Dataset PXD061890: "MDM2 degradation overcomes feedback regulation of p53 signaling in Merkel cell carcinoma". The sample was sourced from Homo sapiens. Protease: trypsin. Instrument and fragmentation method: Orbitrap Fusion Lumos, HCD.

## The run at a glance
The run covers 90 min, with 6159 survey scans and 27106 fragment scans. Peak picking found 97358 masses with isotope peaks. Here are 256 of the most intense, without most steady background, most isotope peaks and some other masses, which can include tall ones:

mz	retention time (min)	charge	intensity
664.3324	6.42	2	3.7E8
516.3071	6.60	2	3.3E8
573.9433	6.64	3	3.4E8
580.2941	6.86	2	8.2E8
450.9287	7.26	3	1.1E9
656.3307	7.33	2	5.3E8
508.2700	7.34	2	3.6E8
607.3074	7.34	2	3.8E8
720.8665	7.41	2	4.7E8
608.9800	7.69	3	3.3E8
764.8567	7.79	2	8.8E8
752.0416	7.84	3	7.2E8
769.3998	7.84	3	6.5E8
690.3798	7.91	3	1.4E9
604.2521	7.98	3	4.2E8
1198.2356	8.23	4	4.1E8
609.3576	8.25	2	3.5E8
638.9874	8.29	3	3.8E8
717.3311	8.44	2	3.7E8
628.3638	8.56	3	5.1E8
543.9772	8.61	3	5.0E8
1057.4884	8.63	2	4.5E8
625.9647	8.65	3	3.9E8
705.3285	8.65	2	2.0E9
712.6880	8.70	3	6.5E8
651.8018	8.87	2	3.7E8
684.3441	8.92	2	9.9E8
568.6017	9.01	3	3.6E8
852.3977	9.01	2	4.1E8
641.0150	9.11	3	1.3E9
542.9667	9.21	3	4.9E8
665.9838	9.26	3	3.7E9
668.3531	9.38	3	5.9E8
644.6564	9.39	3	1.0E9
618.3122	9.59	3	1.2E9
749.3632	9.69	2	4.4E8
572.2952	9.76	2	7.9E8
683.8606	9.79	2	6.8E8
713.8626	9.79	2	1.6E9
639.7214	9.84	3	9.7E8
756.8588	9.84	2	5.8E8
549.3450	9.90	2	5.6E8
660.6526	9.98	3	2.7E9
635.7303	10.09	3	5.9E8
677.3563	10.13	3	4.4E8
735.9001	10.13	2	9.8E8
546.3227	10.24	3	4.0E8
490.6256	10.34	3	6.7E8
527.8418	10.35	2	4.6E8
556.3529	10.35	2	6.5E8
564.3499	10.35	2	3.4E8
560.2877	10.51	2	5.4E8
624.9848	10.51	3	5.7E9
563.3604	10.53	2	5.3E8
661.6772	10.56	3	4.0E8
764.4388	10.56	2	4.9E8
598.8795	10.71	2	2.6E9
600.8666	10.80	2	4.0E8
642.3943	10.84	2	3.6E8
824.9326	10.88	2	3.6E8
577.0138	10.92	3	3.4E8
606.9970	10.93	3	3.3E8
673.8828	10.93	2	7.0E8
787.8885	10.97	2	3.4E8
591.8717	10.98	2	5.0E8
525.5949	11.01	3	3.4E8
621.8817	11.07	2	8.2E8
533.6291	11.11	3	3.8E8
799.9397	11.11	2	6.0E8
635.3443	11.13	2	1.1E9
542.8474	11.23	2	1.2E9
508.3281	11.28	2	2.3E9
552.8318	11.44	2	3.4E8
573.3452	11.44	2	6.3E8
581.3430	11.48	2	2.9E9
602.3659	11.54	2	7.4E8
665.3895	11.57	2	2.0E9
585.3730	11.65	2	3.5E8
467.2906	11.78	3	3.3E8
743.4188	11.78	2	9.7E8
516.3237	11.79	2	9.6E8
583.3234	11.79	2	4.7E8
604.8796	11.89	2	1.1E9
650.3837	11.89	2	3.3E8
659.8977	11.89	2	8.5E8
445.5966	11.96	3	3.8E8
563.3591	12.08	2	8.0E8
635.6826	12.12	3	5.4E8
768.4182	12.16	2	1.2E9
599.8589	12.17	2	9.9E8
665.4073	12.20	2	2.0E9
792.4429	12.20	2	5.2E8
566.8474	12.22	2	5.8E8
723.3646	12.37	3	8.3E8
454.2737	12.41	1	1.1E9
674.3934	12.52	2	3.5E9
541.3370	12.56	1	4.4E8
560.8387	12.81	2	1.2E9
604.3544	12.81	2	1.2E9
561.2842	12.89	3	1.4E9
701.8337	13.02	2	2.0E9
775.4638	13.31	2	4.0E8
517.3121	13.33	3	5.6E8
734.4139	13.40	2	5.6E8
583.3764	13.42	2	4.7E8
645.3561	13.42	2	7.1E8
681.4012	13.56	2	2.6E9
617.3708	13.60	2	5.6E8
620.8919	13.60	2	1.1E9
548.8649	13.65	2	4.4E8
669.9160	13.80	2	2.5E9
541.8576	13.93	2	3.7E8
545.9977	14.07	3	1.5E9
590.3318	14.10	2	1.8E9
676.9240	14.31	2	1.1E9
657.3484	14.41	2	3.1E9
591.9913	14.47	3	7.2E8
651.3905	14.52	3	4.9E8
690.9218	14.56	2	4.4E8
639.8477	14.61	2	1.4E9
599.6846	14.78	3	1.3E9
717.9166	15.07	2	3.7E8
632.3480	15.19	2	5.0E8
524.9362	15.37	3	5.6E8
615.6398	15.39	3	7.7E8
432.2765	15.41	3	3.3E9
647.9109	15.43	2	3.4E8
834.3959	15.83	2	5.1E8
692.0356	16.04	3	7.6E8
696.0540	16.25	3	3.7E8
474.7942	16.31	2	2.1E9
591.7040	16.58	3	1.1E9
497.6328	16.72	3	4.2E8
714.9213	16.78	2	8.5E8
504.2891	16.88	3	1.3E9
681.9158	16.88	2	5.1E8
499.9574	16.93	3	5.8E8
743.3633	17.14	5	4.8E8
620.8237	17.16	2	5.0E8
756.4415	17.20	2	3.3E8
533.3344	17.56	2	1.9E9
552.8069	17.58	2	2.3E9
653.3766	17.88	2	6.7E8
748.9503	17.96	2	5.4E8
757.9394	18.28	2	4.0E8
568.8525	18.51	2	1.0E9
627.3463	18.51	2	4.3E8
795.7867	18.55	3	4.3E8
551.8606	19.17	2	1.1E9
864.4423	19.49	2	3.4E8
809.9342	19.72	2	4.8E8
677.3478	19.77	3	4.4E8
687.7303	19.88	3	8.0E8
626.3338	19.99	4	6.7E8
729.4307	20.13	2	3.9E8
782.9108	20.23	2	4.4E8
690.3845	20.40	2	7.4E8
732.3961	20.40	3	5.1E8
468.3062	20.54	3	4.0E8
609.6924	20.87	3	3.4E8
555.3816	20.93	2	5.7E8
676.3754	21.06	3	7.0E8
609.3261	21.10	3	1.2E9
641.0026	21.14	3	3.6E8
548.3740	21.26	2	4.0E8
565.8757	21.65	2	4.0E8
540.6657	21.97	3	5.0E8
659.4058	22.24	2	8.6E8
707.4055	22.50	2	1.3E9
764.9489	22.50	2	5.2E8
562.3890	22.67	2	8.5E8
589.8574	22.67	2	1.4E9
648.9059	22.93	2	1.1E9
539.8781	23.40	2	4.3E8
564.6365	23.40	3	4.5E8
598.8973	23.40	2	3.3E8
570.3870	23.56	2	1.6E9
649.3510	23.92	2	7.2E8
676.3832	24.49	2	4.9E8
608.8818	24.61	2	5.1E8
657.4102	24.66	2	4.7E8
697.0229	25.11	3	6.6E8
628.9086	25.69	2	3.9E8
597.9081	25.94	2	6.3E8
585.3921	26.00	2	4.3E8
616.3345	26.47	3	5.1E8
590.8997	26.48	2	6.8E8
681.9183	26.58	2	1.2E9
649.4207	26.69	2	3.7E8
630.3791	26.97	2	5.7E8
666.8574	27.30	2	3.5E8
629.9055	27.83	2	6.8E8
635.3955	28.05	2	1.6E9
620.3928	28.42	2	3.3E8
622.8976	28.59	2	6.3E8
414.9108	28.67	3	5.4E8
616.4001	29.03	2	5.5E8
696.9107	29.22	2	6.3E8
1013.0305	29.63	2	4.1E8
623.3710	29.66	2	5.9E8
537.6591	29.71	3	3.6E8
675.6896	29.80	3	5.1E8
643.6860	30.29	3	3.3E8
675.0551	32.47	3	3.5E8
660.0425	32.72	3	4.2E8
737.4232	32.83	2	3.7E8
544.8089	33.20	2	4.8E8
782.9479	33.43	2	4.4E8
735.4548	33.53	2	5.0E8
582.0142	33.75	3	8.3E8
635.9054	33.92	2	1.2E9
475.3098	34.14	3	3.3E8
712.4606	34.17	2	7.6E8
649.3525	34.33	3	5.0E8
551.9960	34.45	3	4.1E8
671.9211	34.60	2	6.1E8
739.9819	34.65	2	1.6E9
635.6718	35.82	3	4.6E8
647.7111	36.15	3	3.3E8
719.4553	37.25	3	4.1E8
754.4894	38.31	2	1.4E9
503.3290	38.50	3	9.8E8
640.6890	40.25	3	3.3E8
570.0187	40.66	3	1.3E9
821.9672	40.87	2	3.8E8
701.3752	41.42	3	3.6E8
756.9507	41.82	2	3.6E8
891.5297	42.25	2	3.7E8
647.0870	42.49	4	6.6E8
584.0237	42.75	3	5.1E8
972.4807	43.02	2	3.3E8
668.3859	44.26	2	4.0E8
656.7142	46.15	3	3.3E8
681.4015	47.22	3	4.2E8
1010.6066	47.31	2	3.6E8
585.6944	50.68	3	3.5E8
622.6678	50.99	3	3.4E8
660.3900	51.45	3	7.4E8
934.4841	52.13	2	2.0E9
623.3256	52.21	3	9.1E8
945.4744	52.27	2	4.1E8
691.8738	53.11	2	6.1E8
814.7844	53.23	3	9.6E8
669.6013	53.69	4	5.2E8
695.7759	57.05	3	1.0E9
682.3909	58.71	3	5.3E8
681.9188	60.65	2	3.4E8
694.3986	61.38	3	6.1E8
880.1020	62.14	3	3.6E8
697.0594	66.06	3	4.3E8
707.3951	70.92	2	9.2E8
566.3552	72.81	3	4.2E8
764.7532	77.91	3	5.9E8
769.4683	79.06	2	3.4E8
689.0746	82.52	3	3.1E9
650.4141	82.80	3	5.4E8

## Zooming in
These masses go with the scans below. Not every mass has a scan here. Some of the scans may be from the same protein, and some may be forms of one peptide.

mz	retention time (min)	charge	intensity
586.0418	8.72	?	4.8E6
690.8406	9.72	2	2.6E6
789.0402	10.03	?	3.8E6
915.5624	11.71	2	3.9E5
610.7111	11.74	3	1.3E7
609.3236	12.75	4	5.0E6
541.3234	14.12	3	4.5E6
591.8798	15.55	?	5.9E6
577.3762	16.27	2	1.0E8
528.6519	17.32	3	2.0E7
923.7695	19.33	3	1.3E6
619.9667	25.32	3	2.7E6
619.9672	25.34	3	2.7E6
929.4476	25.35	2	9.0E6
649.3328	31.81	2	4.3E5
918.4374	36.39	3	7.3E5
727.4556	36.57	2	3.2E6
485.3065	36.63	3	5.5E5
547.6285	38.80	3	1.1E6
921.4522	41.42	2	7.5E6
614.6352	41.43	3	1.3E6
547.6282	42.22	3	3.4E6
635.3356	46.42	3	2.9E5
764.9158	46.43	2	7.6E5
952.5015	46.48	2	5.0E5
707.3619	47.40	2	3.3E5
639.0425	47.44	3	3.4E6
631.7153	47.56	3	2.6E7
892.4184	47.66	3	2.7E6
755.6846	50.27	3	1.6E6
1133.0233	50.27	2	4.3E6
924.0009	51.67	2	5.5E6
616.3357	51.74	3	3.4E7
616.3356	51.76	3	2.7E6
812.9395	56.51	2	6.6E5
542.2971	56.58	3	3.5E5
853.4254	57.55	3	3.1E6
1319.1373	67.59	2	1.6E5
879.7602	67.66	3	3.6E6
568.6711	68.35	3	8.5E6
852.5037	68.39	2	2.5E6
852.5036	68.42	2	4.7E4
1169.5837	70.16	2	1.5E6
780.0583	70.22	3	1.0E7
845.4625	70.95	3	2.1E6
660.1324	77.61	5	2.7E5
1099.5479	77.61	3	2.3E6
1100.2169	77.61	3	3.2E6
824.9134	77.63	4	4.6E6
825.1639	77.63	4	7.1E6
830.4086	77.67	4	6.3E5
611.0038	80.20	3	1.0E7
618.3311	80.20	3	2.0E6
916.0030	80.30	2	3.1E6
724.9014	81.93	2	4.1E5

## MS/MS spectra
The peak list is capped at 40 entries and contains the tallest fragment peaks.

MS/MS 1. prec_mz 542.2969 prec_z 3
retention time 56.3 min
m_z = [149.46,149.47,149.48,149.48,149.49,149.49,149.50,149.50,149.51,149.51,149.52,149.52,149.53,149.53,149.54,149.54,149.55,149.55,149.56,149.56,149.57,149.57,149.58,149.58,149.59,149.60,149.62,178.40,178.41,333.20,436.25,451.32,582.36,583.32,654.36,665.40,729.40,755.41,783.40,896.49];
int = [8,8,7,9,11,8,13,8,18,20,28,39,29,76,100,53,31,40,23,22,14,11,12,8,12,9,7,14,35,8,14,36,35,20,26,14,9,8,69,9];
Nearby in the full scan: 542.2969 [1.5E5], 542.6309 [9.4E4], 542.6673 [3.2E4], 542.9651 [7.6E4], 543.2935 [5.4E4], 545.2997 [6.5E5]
Candidate sequences:
#1 (tmtpro)-MFAEIM(ox)MK(tmtpro) (confidence 98%)
Peak labels: 436.25 b1, 451.32 y1, 582.36 y2, 583.32 b2, 654.36 b3, 665.40 y3-CH4SO, 729.40 y3, 755.41 a4, 783.40 b4, 896.49 b5

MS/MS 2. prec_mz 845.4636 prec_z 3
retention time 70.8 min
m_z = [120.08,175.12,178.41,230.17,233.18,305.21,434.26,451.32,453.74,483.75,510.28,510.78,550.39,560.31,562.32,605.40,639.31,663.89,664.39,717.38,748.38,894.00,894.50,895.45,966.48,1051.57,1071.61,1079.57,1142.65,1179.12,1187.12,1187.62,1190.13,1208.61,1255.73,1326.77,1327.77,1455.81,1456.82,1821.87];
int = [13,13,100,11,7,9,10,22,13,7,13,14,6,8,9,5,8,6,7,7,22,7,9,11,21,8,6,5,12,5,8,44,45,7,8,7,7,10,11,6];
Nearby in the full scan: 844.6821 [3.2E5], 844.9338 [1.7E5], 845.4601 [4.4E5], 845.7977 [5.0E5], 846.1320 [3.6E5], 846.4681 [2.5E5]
Candidate sequences:
#1 (tmtpro)-EQADFAIEALAK(tmtpro)ATYER (confidence 70%)
#2 (tmtpro)-EQADFALEALAK(tmtpro)ATYER (confidence 30%)
Peak labels for the leading candidate: 120.08 Imm-F, 175.12 y1, 305.21 whole tag, 434.26 b1, 562.32 b2, 605.40 int K(tmtpro)AT, 639.31 y5, 663.89 y9++, 664.39 y9++ 13C, 748.38 b4, 894.00 y13++, 894.50 y13++ 13C, 895.45 b5, 966.48 b6, 1071.61 y6, 1079.57 b7, 1142.65 y7, 1208.61 b8, 1255.73 y8, 1326.77 y9, 1327.77 y9 13C, 1455.81 y10, 1456.82 y10 13C

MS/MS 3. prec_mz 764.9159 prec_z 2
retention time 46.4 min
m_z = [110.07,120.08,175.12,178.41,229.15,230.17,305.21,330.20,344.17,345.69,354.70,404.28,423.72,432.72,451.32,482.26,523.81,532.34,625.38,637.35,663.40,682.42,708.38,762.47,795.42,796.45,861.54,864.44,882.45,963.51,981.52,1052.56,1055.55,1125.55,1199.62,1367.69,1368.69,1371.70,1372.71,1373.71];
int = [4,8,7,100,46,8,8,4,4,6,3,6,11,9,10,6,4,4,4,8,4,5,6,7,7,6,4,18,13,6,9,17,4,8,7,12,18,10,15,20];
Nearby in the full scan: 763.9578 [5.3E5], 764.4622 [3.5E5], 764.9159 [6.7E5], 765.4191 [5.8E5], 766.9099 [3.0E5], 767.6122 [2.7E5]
Candidate sequences:
#1 (tmtpro)-SSGTASSVAFTPL (confidence 99%)
Peak labels: 120.08 Imm-F, 229.15 y2, 305.21 whole tag, 330.20 y3, 637.35 b4, 708.38 b5, 795.42 b6, 864.44 b7-H2O, 882.45 b7, 963.51 b8-H2O, 981.52 b8, 1052.56 b9, 1199.62 b10

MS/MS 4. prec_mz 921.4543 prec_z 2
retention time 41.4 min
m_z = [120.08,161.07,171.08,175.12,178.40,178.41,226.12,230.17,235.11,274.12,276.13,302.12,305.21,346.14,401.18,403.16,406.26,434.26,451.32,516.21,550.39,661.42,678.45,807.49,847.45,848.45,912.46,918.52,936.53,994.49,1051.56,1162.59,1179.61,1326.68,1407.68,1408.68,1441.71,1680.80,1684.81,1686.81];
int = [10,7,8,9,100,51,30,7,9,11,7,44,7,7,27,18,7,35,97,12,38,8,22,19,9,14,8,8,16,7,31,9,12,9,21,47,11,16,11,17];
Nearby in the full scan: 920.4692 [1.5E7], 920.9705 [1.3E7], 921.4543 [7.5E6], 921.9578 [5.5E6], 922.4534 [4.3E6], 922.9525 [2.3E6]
Candidate sequences:
#1 (ac)-AGMVDFQDEEQVK(tmtpro) (confidence 99%)
Peak labels: 120.08 Imm-F, 171.08 b2, 274.12 a3, 276.13 int FQ, 302.12 b3, 305.21 whole tag, 346.14 int MVD, 401.18 b4, 403.16 int GMVD, 451.32 y1, 516.21 b5, 550.39 y2, 661.42 y3-NH3, 678.45 y3, 807.49 y4, 918.52 y5-H2O, 936.53 y5, 1051.56 y6, 1162.59 y7-NH3, 1179.61 y7, 1326.68 y8, 1441.71 y9

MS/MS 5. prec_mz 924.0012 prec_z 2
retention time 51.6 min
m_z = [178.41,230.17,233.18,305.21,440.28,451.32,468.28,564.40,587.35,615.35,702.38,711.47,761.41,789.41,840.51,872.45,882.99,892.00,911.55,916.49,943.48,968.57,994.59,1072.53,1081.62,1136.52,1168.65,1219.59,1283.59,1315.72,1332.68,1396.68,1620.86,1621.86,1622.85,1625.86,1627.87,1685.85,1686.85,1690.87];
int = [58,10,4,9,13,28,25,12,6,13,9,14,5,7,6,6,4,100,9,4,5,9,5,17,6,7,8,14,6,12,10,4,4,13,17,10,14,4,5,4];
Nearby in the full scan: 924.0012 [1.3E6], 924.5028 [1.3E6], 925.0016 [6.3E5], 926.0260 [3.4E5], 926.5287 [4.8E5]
Candidate sequences:
#1 (tmtpro)-YFSSM(ox)AEFLK(tmtpro) (confidence 99%)
Peak labels: 305.21 whole tag, 440.28 a1, 451.32 y1, 468.28 b1, 564.40 y2, 587.35 a2, 615.35 b2, 702.38 b3, 711.47 y3, 761.41 a4, 789.41 b4, 840.51 y4, 872.45 b5-CH4SO, 892.00 parent-CH4SO++, 911.55 y5, 943.48 b6-CH4SO, 994.59 y6-CH4SO, 1072.53 b7-CH4SO, 1081.62 y7-CH4SO, 1136.52 b7, 1168.65 y8-CH4SO, 1219.59 b8-CH4SO, 1283.59 b8, 1315.72 y9-CH4SO, 1332.68 b9-CH4SO, 1396.68 b9

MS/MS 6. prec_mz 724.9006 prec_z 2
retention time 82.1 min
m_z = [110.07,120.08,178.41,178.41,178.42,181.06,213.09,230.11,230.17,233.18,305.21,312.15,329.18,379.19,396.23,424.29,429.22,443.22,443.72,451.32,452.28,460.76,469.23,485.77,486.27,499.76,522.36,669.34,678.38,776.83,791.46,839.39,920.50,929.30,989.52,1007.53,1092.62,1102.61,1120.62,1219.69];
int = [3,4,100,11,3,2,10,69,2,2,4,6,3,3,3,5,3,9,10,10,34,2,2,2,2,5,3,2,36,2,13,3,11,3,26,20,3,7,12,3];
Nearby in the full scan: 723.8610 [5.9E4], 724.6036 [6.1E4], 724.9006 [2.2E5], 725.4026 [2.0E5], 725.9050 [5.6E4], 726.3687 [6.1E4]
Candidate sequences:
#1 (tmtpro)-FPELESLVPN (confidence 99%)
Peak labels: 120.08 Imm-F, 213.09 y2-NH3, 230.11 y2, 305.21 whole tag, 312.15 y3-NH3, 329.18 y3, 424.29 a1, 452.28 b1, 469.23 int PELE, 669.34 int PELESL, 678.38 b3, 791.46 b4, 920.50 b5, 989.52 b6-H2O, 1007.53 b6, 1092.62 a7, 1102.61 b7-H2O, 1120.62 b7, 1219.69 b8

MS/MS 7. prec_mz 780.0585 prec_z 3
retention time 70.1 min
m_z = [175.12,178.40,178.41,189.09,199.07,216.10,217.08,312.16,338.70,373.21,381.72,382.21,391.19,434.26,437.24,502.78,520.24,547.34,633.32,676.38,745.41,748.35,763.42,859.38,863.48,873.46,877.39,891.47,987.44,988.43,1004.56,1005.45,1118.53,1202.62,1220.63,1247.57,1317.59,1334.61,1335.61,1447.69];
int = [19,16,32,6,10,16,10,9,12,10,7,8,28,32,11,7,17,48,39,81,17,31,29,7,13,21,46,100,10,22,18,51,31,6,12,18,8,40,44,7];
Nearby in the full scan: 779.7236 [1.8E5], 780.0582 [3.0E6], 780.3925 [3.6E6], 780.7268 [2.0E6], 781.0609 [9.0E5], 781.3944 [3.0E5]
Candidate sequences:
#1 (tmtpro)-ELESQISELQEDLESER (confidence 99%)
Peak labels: 175.12 y1, 189.09 int ES-CO, 199.07 int ES-H2O, 216.10 int SQ, 217.08 int ES, 391.19 y3, 434.26 b1, 520.24 y4, 547.34 b2, 633.32 y5, 676.38 b3, 745.41 b4-H2O, 748.35 y6, 763.42 b4, 859.38 y7-H2O, 863.48 a5, 873.46 b5-H2O, 877.39 y7, 891.47 b5, 987.44 y8-H2O, 988.43 y8-NH3, 1004.56 b6, 1005.45 y8, 1118.53 y9, 1202.62 b8-H2O, 1220.63 b8, 1247.57 y10, 1317.59 y11-NH3, 1334.61 y11, 1335.61 y11 13C, 1447.69 y12

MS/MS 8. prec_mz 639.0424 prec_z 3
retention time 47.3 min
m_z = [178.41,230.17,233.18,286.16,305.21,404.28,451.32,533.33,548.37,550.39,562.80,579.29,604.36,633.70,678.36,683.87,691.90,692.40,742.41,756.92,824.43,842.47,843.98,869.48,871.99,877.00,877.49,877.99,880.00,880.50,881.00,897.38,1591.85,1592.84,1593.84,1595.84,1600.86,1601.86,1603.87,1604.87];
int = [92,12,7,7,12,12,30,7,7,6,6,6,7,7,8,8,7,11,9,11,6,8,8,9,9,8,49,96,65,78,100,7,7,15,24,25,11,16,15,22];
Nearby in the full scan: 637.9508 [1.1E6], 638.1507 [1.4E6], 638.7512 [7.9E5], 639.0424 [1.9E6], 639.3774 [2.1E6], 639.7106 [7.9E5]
Candidate sequences:
#1 (tmtpro)-VEAQLQELQVK(tmtpro), carrying a sodium ion in place of a proton (+21.982 Da) at an undetermined site (confidence 40%)
Peak labels: 305.21 whole tag, 404.28 b1, 451.32 y1, 533.33 b2, 550.39 y2, 604.36 b3, 691.90 y9++, 692.40 y9++ 13C

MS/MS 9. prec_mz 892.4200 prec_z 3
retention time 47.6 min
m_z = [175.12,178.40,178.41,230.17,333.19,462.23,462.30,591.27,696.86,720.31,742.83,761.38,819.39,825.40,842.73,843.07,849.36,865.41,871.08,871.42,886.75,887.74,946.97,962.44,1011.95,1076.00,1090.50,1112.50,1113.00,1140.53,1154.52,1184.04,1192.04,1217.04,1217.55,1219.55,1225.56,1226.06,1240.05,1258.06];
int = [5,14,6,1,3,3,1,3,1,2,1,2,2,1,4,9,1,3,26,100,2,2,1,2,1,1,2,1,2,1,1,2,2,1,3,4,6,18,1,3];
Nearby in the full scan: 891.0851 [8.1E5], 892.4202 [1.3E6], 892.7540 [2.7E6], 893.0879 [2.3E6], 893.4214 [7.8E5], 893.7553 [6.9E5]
Candidate sequences:
#1 (tmtpro)-M(ox)QQNIQELEEQLEEEESAR with a sodium ion in place of a proton (+21.982 Da); the site is not settled (confidence 40%)
Peak labels: 175.12 y1, 333.19 y3, 462.23 y4, 591.27 y5, 720.31 y6, 849.36 y7, 871.08 parent-CH4SO+++, 886.75 parent-NH3+++, 962.44 y8, 1090.50 y9, 1112.50 y18++, 1113.00 y18++ 13C, 1219.55 y10

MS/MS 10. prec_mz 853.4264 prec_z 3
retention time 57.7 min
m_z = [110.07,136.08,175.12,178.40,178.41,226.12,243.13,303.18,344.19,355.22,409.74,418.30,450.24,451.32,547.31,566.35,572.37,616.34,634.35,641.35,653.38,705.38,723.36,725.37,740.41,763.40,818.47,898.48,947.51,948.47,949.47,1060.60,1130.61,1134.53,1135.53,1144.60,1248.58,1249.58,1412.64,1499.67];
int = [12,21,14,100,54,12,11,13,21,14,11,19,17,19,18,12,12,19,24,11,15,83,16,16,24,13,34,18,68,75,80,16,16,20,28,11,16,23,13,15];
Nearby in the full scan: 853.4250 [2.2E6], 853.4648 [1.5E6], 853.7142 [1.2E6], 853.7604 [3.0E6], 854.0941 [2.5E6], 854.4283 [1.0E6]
Candidate sequences:
#1 (tmtpro)-NGASALEISYNGEPQSWFQR (confidence 99%)
Peak labels: 136.08 Imm-Y, 175.12 y1, 226.12 int PQ, 243.13 int LE, 303.18 y2, 450.24 y3, 547.31 b3, 616.34 b4-H2O, 634.35 b4, 705.38 b5, 723.36 y5, 818.47 b6, 947.51 b7, 948.47 y7, 949.47 y7 13C, 1060.60 b8, 1134.53 y9, 1248.58 y10, 1249.58 y10 13C

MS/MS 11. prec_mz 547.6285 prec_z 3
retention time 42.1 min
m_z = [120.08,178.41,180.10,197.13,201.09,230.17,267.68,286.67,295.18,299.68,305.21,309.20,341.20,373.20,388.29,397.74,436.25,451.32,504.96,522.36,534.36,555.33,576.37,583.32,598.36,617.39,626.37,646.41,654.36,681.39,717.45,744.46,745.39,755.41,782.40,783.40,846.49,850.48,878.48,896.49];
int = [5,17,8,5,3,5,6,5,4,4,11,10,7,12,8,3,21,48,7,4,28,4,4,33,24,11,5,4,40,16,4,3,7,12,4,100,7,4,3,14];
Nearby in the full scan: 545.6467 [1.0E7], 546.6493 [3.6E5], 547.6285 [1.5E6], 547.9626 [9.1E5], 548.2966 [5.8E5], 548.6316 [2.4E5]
Against scan 1, this peptide measures about 15.99 Da heavier. Recurring here: scan 1's b1, b2, b3, b4, b5 and y1. Moved by the same mass: scan 1's y2 to 598.36, y3 to 745.39.
Candidate sequences:
#1 (tmtpro)-MFAEIM(ox)M(ox)K(tmtpro) (confidence 99%)
Peak labels: 120.08 Imm-F, 201.09 int AE, 267.68 y2-CH4SO++, 299.68 y2++, 305.21 whole tag, 341.20 y3-CH4SO++, 373.20 y3++, 436.25 b1, 451.32 y1, 534.36 y2-CH4SO, 555.33 a2, 583.32 b2, 598.36 y2, 626.37 a3, 654.36 b3, 681.39 y3-CH4SO, 745.39 y3, 755.41 a4, 783.40 b4, 878.48 b5-H2O, 896.49 b5

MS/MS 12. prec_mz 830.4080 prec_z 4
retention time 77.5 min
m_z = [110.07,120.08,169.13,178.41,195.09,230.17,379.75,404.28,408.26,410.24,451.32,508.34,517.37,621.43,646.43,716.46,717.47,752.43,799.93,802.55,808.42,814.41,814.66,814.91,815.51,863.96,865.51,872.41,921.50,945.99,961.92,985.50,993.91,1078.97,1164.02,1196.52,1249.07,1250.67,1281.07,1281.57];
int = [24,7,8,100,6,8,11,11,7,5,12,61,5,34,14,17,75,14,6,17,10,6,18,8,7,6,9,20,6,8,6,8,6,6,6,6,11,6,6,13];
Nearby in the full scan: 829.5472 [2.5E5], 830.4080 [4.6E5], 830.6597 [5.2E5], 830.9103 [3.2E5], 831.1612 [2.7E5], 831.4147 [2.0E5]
Candidate sequences:
#1 (tmtpro)-M(ox)SFGEIEEDAYQEDLGFSLGHLGK(tmtpro) plus a sodium ion in place of a proton (+21.982 Da), site not determined (confidence 40%)
Peak labels: 110.07 Imm-H, 120.08 Imm-F, 379.75 y4++, 408.26 y5++, 451.32 y1, 508.34 y2, 621.43 y3, 799.93 y12++, 808.42 b5-CH4SO, 814.41 parent-CH4SO++++, 814.66 parent-CH4SO++++ 13C, 814.91 parent-CH4SO++++ 13C2, 815.51 y5, 863.96 y13++, 872.41 b5, 921.50 b6-CH4SO, 985.50 b6

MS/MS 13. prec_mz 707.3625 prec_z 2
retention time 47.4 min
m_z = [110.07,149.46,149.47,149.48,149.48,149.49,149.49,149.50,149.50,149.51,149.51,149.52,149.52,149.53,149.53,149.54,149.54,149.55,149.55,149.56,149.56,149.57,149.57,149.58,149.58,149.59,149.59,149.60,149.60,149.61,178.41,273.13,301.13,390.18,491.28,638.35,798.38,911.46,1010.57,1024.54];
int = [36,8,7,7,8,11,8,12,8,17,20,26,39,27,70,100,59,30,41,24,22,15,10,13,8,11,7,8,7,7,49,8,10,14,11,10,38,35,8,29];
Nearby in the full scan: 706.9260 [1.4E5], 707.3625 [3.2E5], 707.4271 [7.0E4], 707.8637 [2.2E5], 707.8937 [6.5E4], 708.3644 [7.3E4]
Candidate sequences:
#1 (tmtpro)-ADFC(cam)IIHYA (confidence 98%)
Peak labels: 110.07 Imm-H, 390.18 y3, 491.28 b2, 638.35 b3, 798.38 b4, 911.46 b5, 1024.54 b6

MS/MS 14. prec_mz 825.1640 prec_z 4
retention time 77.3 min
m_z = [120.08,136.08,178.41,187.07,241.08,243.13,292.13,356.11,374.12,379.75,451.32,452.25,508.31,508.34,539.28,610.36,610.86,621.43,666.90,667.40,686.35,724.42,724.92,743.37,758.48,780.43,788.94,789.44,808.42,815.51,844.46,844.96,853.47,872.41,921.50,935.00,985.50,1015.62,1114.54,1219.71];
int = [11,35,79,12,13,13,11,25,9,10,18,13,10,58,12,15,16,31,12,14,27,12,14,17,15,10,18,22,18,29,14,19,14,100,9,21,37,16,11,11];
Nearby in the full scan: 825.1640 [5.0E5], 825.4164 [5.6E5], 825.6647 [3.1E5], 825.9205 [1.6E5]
Candidate sequences:
#1 (tmtpro)-M(ox)SFGEIEEDAYQEDLGFSLGHLGK(tmtpro) selected as M+1 (confidence 99%)
Peak labels: 120.08 Imm-F, 136.08 Imm-Y, 187.07 int GE, 243.13 int EI, 292.13 int YQ, 356.11 int EED-H2O, 374.12 int EED, 379.75 y4++, 451.32 y1, 452.25 b1, 508.31 y7++, 508.34 y2, 539.28 b2, 610.36 y9++, 610.86 y9++ 13C, 621.43 y3, 666.90 y10++, 667.40 y10++ 13C, 686.35 b3, 724.42 y11++, 724.92 y11++ 13C, 743.37 b4, 758.48 y4, 780.43 y12-NH3++, 788.94 y12++, 789.44 y12++ 13C, 808.42 b5-CH4SO, 815.51 y5, 844.46 y13-NH3++, 844.96 y13-NH3++ 13C, 872.41 b5, 921.50 b6-CH4SO, 985.50 b6, 1015.62 y7, 1114.54 b7, 1219.71 y9

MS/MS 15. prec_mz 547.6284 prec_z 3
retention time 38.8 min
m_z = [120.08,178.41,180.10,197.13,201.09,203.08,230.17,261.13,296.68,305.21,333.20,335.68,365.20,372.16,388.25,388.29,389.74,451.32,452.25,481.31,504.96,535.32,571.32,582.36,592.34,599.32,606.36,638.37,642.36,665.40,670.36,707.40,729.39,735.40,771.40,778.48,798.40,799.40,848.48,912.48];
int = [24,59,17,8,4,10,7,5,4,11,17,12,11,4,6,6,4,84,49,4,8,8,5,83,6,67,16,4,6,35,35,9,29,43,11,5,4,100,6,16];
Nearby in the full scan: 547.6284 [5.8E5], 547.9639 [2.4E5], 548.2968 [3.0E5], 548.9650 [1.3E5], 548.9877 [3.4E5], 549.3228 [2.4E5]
Against scan 1, the neutral mass is about 15.99 Da heavier. Shared peaks include that scan's y1, y2 and y3. Moved by the same mass: that scan's b1 to 452.25, b2 to 599.32, b3 to 670.36, b4 to 799.40, b5 to 912.48.
Candidate sequences:
#1 (tmtpro)-M(ox)FAEIM(ox)MK(tmtpro) (confidence 98%)
Peak labels: 120.08 Imm-F, 201.09 int AE, 261.13 int IM(ox), 305.21 whole tag, 333.20 y3-CH4SO++, 365.20 y3++, 451.32 y1, 452.25 b1, 535.32 b2-CH4SO, 571.32 a2, 582.36 y2, 599.32 b2, 606.36 b3-CH4SO, 642.36 a3, 665.40 y3-CH4SO, 670.36 b3, 729.39 y3, 735.40 b4-CH4SO, 771.40 a4, 778.48 y4-CH4SO, 799.40 b4, 848.48 b5-CH4SO, 912.48 b5

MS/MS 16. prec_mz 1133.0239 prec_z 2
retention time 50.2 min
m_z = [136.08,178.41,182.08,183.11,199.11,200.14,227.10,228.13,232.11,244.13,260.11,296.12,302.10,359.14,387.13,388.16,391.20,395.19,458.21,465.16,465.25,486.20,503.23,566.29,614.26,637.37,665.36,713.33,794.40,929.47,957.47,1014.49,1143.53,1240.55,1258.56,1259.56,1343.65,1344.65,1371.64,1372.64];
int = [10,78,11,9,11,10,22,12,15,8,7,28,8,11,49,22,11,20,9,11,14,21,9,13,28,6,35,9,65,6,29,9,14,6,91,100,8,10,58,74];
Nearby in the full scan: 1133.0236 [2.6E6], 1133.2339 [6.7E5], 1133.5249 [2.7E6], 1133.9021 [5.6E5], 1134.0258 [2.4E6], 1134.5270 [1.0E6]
Candidate sequences:
#1 (tmtpro)-C(cam)TVEYGEDLPEC(cam)VQVY (confidence 99%)
Peak labels: 136.08 Imm-Y, 182.08 y1, 302.10 int GED, 387.13 int PEC(cam), 388.16 int C(cam)VQ, 391.20 y3-H2O, 465.16 int YGED, 465.25 b1, 486.20 int PEC(cam)V, 566.29 b2, 614.26 int PEC(cam)VQ, 637.37 a3, 665.36 b3, 713.33 int PEC(cam)VQV, 794.40 b4, 929.47 a5, 957.47 b5, 1014.49 b6, 1143.53 b7, 1240.55 b8-H2O, 1258.56 b8, 1259.56 b8 13C, 1343.65 a9, 1344.65 a9 13C, 1371.64 b9, 1372.64 b9 13C

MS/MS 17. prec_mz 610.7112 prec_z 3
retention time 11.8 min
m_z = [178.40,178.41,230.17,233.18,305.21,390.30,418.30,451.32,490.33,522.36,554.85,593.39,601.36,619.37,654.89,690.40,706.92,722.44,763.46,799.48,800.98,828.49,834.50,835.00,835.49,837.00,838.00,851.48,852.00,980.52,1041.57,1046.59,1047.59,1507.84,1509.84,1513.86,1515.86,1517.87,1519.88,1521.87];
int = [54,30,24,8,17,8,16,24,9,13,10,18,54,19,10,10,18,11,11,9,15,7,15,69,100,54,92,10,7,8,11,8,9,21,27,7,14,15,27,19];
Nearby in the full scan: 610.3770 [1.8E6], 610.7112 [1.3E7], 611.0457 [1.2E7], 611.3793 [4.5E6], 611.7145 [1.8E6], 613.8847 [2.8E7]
Candidate sequences:
#1 (tmtpro)-IK(tmtpro)EEEAAK(tmtpro) (confidence 99%)
Peak labels: 305.21 whole tag, 390.30 a1, 418.30 b1, 451.32 y1, 490.33 b3++, 522.36 y2, 554.85 b4++, 593.39 y3, 619.37 b5++, 654.89 b6++, 690.40 b7++, 706.92 y7++, 722.44 y4, 851.48 y5, 980.52 y6

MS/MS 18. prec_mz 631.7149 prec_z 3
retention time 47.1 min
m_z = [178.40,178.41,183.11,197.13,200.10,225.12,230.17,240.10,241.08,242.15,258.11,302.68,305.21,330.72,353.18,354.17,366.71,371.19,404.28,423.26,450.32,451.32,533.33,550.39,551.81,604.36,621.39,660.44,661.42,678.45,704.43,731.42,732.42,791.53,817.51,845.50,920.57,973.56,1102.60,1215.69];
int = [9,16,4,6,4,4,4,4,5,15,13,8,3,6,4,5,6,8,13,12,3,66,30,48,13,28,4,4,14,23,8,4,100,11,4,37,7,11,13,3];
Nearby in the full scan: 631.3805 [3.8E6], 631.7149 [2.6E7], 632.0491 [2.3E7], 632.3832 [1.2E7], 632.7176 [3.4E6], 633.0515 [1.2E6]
Candidate sequences:
#1 (tmtpro)-VEAQLQELQVK(tmtpro) (confidence 99%)
Peak labels: 200.10 int AQ, 240.10 int QE-H2O, 242.15 int QL, 258.11 int QE, 305.21 whole tag, 353.18 int LQE-H2O, 371.19 int LQE, 404.28 b1, 451.32 y1, 533.33 b2, 550.39 y2, 604.36 b3, 660.44 y3-H2O, 661.42 y3-NH3, 678.45 y3, 704.43 a4, 732.42 b4, 791.53 y4, 817.51 a5, 845.50 b5, 920.57 y5, 973.56 b6, 1102.60 b7, 1215.69 b8

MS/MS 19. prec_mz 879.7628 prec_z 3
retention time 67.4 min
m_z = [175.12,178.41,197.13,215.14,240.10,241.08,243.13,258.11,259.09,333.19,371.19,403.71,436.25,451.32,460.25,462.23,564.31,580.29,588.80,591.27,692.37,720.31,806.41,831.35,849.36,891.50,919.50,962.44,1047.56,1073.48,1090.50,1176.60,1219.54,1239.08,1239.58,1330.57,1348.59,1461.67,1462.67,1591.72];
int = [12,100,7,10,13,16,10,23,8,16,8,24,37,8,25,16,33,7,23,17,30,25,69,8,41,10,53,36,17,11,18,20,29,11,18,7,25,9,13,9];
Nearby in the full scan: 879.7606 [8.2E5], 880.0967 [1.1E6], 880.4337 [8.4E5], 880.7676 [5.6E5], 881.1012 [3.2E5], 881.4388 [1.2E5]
Candidate sequences:
#1 (tmtpro)-MQQNIQELEEQLEEEESAR (confidence 99%)
Peak labels: 175.12 y1, 215.14 int EL-CO, 240.10 int QE-H2O, 241.08 int EE-H2O, 243.13 int EL, 258.11 int QE, 259.09 int EE, 333.19 y3, 371.19 int IQE, 436.25 b1, 462.23 y4, 564.31 b2, 591.27 y5, 692.37 b3, 720.31 y6, 806.41 b4, 831.35 y7-H2O, 849.36 y7, 891.50 a5, 919.50 b5, 962.44 y8, 1047.56 b6, 1073.48 y9-NH3, 1090.50 y9, 1176.60 b7, 1219.54 y10, 1330.57 y11-H2O, 1348.59 y11, 1461.67 y12, 1462.67 y12 13C

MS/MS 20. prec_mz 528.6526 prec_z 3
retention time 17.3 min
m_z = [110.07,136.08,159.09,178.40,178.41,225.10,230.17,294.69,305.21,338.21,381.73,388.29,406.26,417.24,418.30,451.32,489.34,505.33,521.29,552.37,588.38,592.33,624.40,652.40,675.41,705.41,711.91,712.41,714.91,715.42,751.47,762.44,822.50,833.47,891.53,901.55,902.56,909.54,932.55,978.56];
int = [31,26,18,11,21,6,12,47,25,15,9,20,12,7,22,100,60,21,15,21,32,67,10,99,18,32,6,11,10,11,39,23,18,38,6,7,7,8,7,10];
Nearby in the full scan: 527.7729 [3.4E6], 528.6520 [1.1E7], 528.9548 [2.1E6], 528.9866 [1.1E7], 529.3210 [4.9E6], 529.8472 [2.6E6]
Candidate sequences:
#1 (tmtpro)-LAYVASSHK(tmtpro) (confidence 99%)
Peak labels: 110.07 Imm-H, 136.08 Imm-Y, 225.10 int SH, 294.69 y2++, 305.21 whole tag, 338.21 y3++, 381.73 y4++, 417.24 y5++, 418.30 b1, 451.32 y1, 489.34 b2, 588.38 y2, 624.40 a3, 652.40 b3, 675.41 y3, 751.47 b4, 762.44 y4, 822.50 b5, 833.47 y5, 891.53 b6-H2O, 909.54 b6, 932.55 y6, 978.56 b7-H2O

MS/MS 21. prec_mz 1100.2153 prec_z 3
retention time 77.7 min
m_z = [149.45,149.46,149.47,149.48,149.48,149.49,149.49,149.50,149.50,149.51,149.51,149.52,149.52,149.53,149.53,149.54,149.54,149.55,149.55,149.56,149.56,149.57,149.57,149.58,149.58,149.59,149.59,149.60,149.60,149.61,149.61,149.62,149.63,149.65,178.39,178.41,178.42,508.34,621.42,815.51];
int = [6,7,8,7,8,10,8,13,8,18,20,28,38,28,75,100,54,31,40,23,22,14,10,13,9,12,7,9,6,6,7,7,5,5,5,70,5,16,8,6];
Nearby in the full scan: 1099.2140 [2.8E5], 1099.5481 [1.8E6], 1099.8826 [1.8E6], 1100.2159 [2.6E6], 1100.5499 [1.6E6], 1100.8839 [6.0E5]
Candidate sequences:
#1 (tmtpro)-M(ox)SFGEIEEDAYQEDLGFSLGHLGK(tmtpro) selected as M+2 (confidence 60%)
Peak labels: 508.34 y2, 621.42 y3, 815.51 y5

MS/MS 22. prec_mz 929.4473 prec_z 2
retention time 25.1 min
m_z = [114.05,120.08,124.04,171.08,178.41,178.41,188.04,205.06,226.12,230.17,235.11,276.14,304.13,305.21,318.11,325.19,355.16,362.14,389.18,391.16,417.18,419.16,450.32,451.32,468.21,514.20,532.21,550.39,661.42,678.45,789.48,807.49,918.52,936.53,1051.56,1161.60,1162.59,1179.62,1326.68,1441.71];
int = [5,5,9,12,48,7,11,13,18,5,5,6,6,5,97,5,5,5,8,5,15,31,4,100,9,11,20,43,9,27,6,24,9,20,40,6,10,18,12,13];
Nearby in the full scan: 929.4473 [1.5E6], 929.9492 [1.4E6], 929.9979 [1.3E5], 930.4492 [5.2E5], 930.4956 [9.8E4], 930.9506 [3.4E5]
Relative to scan 4, this peptide measures about 15.99 Da heavier. The peaks in common include scan 4's y2, y3, y4, y5, y6, y7, y8 and y9. Shifted by that mass: scan 4's b3 to 318.11, b4 to 417.18, b5 to 532.21.
Candidate sequences:
#1 (ac)-AGM(ox)VDFQDEEQVK(tmtpro) (confidence 99%)
Peak labels: 114.05 b1, 120.08 Imm-F, 171.08 b2, 205.06 int GM(ox), 276.14 int FQ, 304.13 int GM(ox)V, 305.21 whole tag, 318.11 b3, 362.14 int M(ox)VD, 389.18 a4, 391.16 int DFQ, 417.18 b4, 419.16 int GM(ox)VD, 451.32 y1, 468.21 b5-CH4SO, 514.20 b5-H2O, 532.21 b5, 550.39 y2, 661.42 y3-NH3, 678.45 y3, 789.48 y4-H2O, 807.49 y4, 918.52 y5-H2O, 936.53 y5, 1051.56 y6, 1161.60 y7-H2O, 1162.59 y7-NH3, 1179.62 y7, 1326.68 y8, 1441.71 y9

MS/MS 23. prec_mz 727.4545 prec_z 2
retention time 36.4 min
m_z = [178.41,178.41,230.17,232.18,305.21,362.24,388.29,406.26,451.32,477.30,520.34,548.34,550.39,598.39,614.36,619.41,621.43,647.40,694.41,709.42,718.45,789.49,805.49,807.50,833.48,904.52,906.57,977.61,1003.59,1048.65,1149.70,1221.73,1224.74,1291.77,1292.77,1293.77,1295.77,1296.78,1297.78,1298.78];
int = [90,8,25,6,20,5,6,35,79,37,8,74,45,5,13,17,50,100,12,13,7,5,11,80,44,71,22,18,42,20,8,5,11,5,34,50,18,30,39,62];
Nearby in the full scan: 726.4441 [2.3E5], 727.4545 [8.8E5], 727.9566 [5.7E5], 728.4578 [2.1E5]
Candidate sequences:
#1 (tmtpro)-TAAVWAVK(tmtpro) (confidence 99%)
Peak labels: 305.21 whole tag, 406.26 b1, 451.32 y1, 477.30 b2, 520.34 a3, 548.34 b3, 550.39 y2, 619.41 a4, 621.43 y3, 647.40 b4, 718.45 parent-H2O++, 789.49 y4-H2O, 805.49 a5, 807.50 y4, 833.48 b5, 904.52 b6, 906.57 y5, 977.61 y6, 1003.59 b7, 1048.65 y7

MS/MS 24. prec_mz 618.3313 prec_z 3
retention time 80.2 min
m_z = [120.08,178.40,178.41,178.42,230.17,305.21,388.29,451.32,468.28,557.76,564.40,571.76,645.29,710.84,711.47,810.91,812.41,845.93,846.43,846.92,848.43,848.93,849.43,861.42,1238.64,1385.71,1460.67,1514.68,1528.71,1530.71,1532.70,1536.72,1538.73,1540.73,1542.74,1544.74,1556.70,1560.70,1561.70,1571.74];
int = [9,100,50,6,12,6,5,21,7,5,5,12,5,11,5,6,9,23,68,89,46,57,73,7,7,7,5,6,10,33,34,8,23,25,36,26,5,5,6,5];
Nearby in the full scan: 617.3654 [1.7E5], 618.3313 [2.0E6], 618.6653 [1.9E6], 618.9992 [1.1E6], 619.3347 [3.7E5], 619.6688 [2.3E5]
Candidate sequences:
#1 (tmtpro)-YFSSMAEFLK(tmtpro) and a sodium ion in place of a proton (+21.982 Da), position not fixed by the fragments (confidence 40%)
Peak labels: 120.08 Imm-F, 305.21 whole tag, 451.32 y1, 468.28 b1, 564.40 y2, 711.47 y3, 1238.64 y8, 1385.71 y9

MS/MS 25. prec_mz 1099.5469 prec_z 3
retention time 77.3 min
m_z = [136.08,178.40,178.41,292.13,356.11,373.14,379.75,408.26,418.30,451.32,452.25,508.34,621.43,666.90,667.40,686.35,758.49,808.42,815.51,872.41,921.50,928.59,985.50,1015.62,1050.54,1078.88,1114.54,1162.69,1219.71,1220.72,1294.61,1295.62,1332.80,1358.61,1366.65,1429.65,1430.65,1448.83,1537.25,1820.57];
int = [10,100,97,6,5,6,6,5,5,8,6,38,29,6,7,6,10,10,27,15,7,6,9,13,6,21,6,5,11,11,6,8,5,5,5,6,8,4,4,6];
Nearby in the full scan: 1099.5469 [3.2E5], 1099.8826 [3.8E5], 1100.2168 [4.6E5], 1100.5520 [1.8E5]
Candidate sequences:
#1 (tmtpro)-M(ox)SFGEIEEDAYQEDLGFSLGHLGK(tmtpro) (confidence 99%)
Peak labels: 136.08 Imm-Y, 292.13 int YQ, 373.14 int QED, 379.75 y4++, 408.26 y5++, 451.32 y1, 452.25 b1, 508.34 y2, 621.43 y3, 666.90 y10++, 667.40 y10++ 13C, 686.35 b3, 758.49 y4, 808.42 b5-CH4SO, 815.51 y5, 872.41 b5, 921.50 b6-CH4SO, 928.59 y6, 985.50 b6, 1015.62 y7, 1050.54 b7-CH4SO, 1114.54 b7, 1162.69 y8, 1219.71 y9, 1220.72 y9 13C, 1294.61 b9-CH4SO, 1295.62 b9-CH4SO 13C, 1332.80 y10, 1358.61 b9, 1429.65 b10, 1430.65 b10 13C

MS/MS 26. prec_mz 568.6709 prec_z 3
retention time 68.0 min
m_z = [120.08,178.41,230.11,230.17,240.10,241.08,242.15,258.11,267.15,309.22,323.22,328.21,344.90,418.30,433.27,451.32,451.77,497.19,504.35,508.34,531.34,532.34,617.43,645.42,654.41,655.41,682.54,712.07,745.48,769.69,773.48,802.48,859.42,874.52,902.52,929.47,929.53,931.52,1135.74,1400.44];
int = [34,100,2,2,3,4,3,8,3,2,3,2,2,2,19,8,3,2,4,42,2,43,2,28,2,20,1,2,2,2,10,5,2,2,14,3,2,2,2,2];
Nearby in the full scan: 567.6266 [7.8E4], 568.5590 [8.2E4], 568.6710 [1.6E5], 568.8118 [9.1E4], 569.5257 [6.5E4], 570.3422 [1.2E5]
Candidate sequences:
#1 (tmtpro)-QVIQEFFGK(tmtpro) (confidence 99%)
Peak labels: 120.08 Imm-F, 230.11 int QE-CO, 240.10 int QE-H2O, 242.15 int IQ, 258.11 int QE, 328.21 y3++, 433.27 b1, 451.32 y1, 504.35 a2, 508.34 y2, 532.34 b2, 617.43 a3, 645.42 b3, 655.41 y3, 745.48 a4, 773.48 b4, 802.48 y4, 874.52 a5, 902.52 b5, 931.52 y5

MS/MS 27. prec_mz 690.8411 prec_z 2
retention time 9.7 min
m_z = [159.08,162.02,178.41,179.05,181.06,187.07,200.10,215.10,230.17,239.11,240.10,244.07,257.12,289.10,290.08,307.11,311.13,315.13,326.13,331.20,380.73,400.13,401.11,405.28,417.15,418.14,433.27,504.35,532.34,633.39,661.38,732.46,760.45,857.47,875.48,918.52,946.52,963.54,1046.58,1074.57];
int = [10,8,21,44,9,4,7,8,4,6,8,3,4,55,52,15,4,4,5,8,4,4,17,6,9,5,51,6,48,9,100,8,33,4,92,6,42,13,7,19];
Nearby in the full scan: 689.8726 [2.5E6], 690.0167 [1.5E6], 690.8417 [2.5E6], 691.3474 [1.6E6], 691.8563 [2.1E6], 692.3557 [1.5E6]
Candidate sequences:
#1 (tmtpro)-QVEVDAQQC(cam) (confidence 99%)
Peak labels: 159.08 int DA-CO, 179.05 y1, 187.07 int DA, 200.10 int AQ, 215.10 int VD, 257.12 int QQ, 289.10 y2-H2O, 290.08 y2-NH3, 307.11 y2, 315.13 int DAQ, 405.28 a1, 417.15 y3-H2O, 418.14 y3-NH3, 433.27 b1, 504.35 a2, 532.34 b2, 633.39 a3, 661.38 b3, 732.46 a4, 760.45 b4, 857.47 b5-H2O, 875.48 b5, 918.52 a6, 946.52 b6, 1046.58 a7, 1074.57 b7

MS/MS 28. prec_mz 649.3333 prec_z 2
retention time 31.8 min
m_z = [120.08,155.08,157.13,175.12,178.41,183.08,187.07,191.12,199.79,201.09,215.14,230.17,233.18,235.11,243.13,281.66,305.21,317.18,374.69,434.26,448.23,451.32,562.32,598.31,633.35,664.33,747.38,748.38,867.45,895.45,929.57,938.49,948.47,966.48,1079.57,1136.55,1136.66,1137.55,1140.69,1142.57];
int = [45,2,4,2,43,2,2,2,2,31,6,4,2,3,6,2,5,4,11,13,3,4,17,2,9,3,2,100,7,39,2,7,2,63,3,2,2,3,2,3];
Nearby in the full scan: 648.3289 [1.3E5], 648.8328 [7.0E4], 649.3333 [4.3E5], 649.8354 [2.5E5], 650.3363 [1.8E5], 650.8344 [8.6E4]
Candidate sequences:
#1 (tmtpro)-EQADFAIEA (confidence 80%)
#2 (tmtpro)-EQADFALEA (confidence 15%)
Peak labels for the leading candidate: 120.08 Imm-F, 187.07 int AD, 201.09 y2-H2O, 215.14 int IE-CO, 243.13 int IE, 305.21 whole tag, 434.26 b1, 562.32 b2, 633.35 b3, 748.38 b4, 867.45 a5, 895.45 b5, 938.49 a6, 948.47 b6-H2O, 966.48 b6, 1079.57 b7

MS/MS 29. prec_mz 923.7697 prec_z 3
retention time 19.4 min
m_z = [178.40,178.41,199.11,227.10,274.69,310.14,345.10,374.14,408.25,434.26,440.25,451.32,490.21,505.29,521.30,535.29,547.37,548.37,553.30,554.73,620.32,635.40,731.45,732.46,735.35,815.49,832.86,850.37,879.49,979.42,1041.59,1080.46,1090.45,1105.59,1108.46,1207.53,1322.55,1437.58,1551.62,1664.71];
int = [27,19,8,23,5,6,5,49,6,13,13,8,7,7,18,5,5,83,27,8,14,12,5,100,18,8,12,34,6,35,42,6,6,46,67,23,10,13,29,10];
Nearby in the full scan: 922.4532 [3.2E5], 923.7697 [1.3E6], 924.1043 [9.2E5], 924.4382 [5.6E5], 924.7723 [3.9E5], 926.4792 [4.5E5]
Candidate sequences:
#1 (tmtpro)-EADDDEEVDDNIPEM(ox)PSPK(tmtpro) (confidence 99%)
Peak labels: 199.11 int PE-CO, 227.10 int PE, 274.69 y2++, 345.10 int DDN, 374.14 int PEM(ox), 408.25 y5-CH4SO++, 434.26 b1, 440.25 y5++, 451.32 y1, 505.29 b2, 521.30 y7-CH4SO++, 548.37 y2, 553.30 y7++, 620.32 b3, 635.40 y3, 732.46 y4, 735.35 b4, 815.49 y5-CH4SO, 850.37 b5, 879.49 y5, 979.42 b6, 1041.59 y7-CH4SO, 1080.46 a7, 1090.45 b7-H2O, 1105.59 y7, 1108.46 b7, 1207.53 b8, 1322.55 b9, 1437.58 b10, 1551.62 b11, 1664.71 b12

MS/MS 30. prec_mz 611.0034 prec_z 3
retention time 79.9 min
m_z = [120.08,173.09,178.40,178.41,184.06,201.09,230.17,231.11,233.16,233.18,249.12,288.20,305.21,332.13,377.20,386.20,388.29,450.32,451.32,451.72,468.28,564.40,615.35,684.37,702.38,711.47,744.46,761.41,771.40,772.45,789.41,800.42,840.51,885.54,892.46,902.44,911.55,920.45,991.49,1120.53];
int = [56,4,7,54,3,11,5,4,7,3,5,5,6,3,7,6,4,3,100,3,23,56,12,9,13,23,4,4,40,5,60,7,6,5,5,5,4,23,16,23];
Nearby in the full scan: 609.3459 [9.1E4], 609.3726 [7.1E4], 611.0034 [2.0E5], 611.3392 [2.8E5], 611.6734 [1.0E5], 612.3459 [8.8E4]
Against scan 5, the neutral mass is about 16.00 Da lighter. Recurring here: scan 5's b2, b3, b4, y1, y2, y3, y4 and y5. Shifted by that mass: scan 5's b7 to 1120.53.
Candidate sequences:
#1 (tmtpro)-YFSSMAEFLK(tmtpro) (confidence 99%)
Peak labels: 120.08 Imm-F, 173.09 int AE-CO, 201.09 int AE, 305.21 whole tag, 332.13 int MAE, 451.32 y1, 468.28 b1, 564.40 y2, 615.35 b2, 684.37 b3-H2O, 702.38 b3, 711.47 y3, 761.41 a4, 771.40 b4-H2O, 789.41 b4, 840.51 y4, 892.46 a5, 902.44 b5-H2O, 911.55 y5, 920.45 b5, 991.49 b6, 1120.53 b7

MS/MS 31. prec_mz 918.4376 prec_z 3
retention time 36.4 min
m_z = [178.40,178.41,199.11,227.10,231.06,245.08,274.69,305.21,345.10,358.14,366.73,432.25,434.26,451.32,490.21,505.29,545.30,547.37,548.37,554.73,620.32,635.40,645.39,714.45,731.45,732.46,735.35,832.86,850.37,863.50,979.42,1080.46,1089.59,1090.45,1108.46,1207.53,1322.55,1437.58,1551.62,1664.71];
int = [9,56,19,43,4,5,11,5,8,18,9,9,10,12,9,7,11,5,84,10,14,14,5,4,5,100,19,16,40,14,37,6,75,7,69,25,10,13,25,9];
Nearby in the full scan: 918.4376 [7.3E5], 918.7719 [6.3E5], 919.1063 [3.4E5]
Relative to scan 29, this peptide measures about 16.00 Da lighter. Recurring here: that scan's b10, b11, b12, y1, y2, y2++, y3 and y4. Shifted by that mass, divided by the ion's charge: scan 29's y5 to 863.50, y5++ to 432.25, y7 to 1089.59, y7++ to 545.30.
Candidate sequences:
#1 (tmtpro)-EADDDEEVDDNIPEMPSPK(tmtpro) (confidence 99%)
Peak labels: 199.11 int PE-CO, 227.10 int PE, 231.06 int DD, 245.08 int DE, 274.69 y2++, 305.21 whole tag, 345.10 int DDN, 358.14 int PEM, 366.73 y4++, 432.25 y5++, 434.26 b1, 451.32 y1, 505.29 b2, 545.30 y7++, 548.37 y2, 620.32 b3, 635.40 y3, 714.45 y4-H2O, 732.46 y4, 735.35 b4, 850.37 b5, 863.50 y5, 979.42 b6, 1080.46 a7, 1089.59 y7, 1090.45 b7-H2O, 1108.46 b7, 1207.53 b8, 1322.55 b9, 1437.58 b10, 1551.62 b11, 1664.71 b12

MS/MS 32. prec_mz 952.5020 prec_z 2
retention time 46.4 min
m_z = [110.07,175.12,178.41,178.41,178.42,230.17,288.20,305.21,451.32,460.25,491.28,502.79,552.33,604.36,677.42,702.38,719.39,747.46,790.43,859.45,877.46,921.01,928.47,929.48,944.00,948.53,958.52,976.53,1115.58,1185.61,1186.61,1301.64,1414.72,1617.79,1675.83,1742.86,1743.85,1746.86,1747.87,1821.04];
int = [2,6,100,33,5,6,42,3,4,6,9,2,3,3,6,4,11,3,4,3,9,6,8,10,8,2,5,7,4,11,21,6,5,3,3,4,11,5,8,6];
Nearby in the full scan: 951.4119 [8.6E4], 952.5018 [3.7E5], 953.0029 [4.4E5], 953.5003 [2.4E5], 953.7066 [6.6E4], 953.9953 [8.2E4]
Candidate sequences:
#1 (tmtpro)-GEIDASVPELEGDLR (confidence 99%)
Peak labels: 175.12 y1, 288.20 y2, 305.21 whole tag, 460.25 y4, 491.28 b2, 604.36 b3, 702.38 y6, 719.39 b4, 790.43 b5, 859.45 b6-H2O, 877.46 b6, 928.47 y8, 948.53 a7, 958.52 b7-H2O, 976.53 b7, 1185.61 y11

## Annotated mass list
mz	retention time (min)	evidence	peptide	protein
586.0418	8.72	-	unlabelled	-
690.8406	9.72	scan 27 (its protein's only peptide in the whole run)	(tmtpro)-QVEVDAQQC(cam)	RAP1B (or a close relative) (rests on one peptide)
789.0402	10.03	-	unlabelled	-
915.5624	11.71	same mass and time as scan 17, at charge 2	(tmtpro)-IK(tmtpro)EEEAAK(tmtpro)	DNMT1
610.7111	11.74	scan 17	(tmtpro)-IK(tmtpro)EEEAAK(tmtpro)	DNMT1
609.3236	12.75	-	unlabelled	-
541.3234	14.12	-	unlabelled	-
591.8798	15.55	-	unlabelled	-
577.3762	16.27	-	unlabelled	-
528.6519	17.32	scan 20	(tmtpro)-LAYVASSHK(tmtpro)	MYH9
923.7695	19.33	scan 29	(tmtpro)-EADDDEEVDDNIPEM(ox)PSPK(tmtpro)	DNMT1
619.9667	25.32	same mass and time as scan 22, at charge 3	(ac)-AGM(ox)VDFQDEEQVK(tmtpro)	COA7
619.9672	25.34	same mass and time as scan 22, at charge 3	(ac)-AGM(ox)VDFQDEEQVK(tmtpro)	COA7
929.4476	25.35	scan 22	(ac)-AGM(ox)VDFQDEEQVK(tmtpro)	COA7
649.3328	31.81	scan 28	(tmtpro)-EQADFAIEA (I or L uncertain)	MYH9 (or a close relative)
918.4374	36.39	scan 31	(tmtpro)-EADDDEEVDDNIPEMPSPK(tmtpro)	DNMT1
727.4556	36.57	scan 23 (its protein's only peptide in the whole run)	(tmtpro)-TAAVWAVK(tmtpro)	PLAA (rests on one peptide)
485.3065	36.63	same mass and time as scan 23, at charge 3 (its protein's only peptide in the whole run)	(tmtpro)-TAAVWAVK(tmtpro)	PLAA (rests on one peptide)
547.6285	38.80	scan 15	(tmtpro)-M(ox)FAEIM(ox)MK(tmtpro)	PRPF31
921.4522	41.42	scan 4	(ac)-AGMVDFQDEEQVK(tmtpro)	COA7
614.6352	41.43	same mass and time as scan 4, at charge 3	(ac)-AGMVDFQDEEQVK(tmtpro)	COA7
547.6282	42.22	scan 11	(tmtpro)-MFAEIM(ox)M(ox)K(tmtpro)	PRPF31
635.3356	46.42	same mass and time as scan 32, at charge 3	(tmtpro)-GEIDASVPELEGDLR	AHNAK
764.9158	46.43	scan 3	(tmtpro)-SSGTASSVAFTPL	PRPF31
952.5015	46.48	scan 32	(tmtpro)-GEIDASVPELEGDLR	AHNAK
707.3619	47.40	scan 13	(tmtpro)-ADFC(cam)IIHYA	MYH9 (or a close relative)
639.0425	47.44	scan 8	(tmtpro)-VEAQLQELQVK(tmtpro), carrying a sodium ion in place of a proton (+21.982 Da) at an undetermined site (only a guess)	MYH9, if the peptide is right
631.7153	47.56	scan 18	(tmtpro)-VEAQLQELQVK(tmtpro)	MYH9
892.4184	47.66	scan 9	(tmtpro)-M(ox)QQNIQELEEQLEEEESAR with a sodium ion in place of a proton (+21.982 Da) (unlocalised) (only a guess)	MYH9, if the peptide is right
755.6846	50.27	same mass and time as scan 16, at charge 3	(tmtpro)-C(cam)TVEYGEDLPEC(cam)VQVY	DNMT1
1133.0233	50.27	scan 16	(tmtpro)-C(cam)TVEYGEDLPEC(cam)VQVY	DNMT1
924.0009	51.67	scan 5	(tmtpro)-YFSSM(ox)AEFLK(tmtpro)	PRPF31
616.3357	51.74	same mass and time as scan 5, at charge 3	(tmtpro)-YFSSM(ox)AEFLK(tmtpro)	PRPF31
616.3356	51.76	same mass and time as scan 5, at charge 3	(tmtpro)-YFSSM(ox)AEFLK(tmtpro)	PRPF31
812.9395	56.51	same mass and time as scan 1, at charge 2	(tmtpro)-MFAEIM(ox)MK(tmtpro)	PRPF31
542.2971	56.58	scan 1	(tmtpro)-MFAEIM(ox)MK(tmtpro)	PRPF31
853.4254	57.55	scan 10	(tmtpro)-NGASALEISYNGEPQSWFQR	DNMT1
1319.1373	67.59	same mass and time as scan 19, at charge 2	(tmtpro)-MQQNIQELEEQLEEEESAR	MYH9
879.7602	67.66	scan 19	(tmtpro)-MQQNIQELEEQLEEEESAR	MYH9
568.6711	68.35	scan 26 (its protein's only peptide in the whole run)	(tmtpro)-QVIQEFFGK(tmtpro)	HSPA13 (rests on one peptide)
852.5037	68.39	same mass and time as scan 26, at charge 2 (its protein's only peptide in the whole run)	(tmtpro)-QVIQEFFGK(tmtpro)	HSPA13 (rests on one peptide)
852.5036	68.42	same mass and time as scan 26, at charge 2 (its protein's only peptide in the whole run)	(tmtpro)-QVIQEFFGK(tmtpro)	HSPA13 (rests on one peptide)
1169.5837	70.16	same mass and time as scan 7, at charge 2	(tmtpro)-ELESQISELQEDLESER	MYH9
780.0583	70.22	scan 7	(tmtpro)-ELESQISELQEDLESER	MYH9
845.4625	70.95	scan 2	(tmtpro)-EQADFAIEALAK(tmtpro)ATYER (I or L uncertain)	MYH9 (or a close relative)
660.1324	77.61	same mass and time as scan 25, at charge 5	(tmtpro)-M(ox)SFGEIEEDAYQEDLGFSLGHLGK(tmtpro)	PRPF31
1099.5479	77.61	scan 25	(tmtpro)-M(ox)SFGEIEEDAYQEDLGFSLGHLGK(tmtpro)	PRPF31
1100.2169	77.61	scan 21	(tmtpro)-M(ox)SFGEIEEDAYQEDLGFSLGHLGK(tmtpro) selected as M+2 (uncertain)	PRPF31, if the peptide is right
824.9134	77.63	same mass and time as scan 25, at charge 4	(tmtpro)-M(ox)SFGEIEEDAYQEDLGFSLGHLGK(tmtpro)	PRPF31
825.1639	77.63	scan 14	(tmtpro)-M(ox)SFGEIEEDAYQEDLGFSLGHLGK(tmtpro) selected as M+1	PRPF31
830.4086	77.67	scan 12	(tmtpro)-M(ox)SFGEIEEDAYQEDLGFSLGHLGK(tmtpro) with a sodium ion in place of a proton (+21.982 Da) (unlocalised) (only a guess)	PRPF31, if the peptide is right
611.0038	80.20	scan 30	(tmtpro)-YFSSMAEFLK(tmtpro)	PRPF31
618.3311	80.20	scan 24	(tmtpro)-YFSSMAEFLK(tmtpro) with a sodium ion in place of a proton (+21.982 Da) (unlocalised) (only a guess)	PRPF31, if the peptide is right
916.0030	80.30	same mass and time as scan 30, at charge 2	(tmtpro)-YFSSMAEFLK(tmtpro)	PRPF31
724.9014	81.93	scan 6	(tmtpro)-FPELESLVPN	PRPF31

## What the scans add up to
- Scans 1, 3, 5, 6, 11, 14, 15, 25 and 30: 5 peptides of U4/U6 small nuclear ribonucleoprotein Prp31 (PRPF31, Q8WWY3). These scans cover residues 59-66, 122-131, 378-401, 445-457 and 479-488 of its 499 residues. Scans 12, 21 and 24 may belong here too.
- Scans 2, 7, 13, 18, 19, 20 and 28: 7 peptides of Myosin-9 (MYH9, P35579). These scans cover residues 191-199, 408-424, 566-574, 941-959, 1108-1124 and 1250-1260 of its 1960 residues. 3 of the peptides could also come from a close relative. Scans 8 and 9 may belong here too.
- Scans 10, 16, 17, 29 and 31: 4 peptides of DNA (cytosine-5)-methyltransferase 1 (DNMT1, P26358). These scans cover residues 698-716, 1060-1075, 1379-1398 and 1608-1615 of its 1616 residues.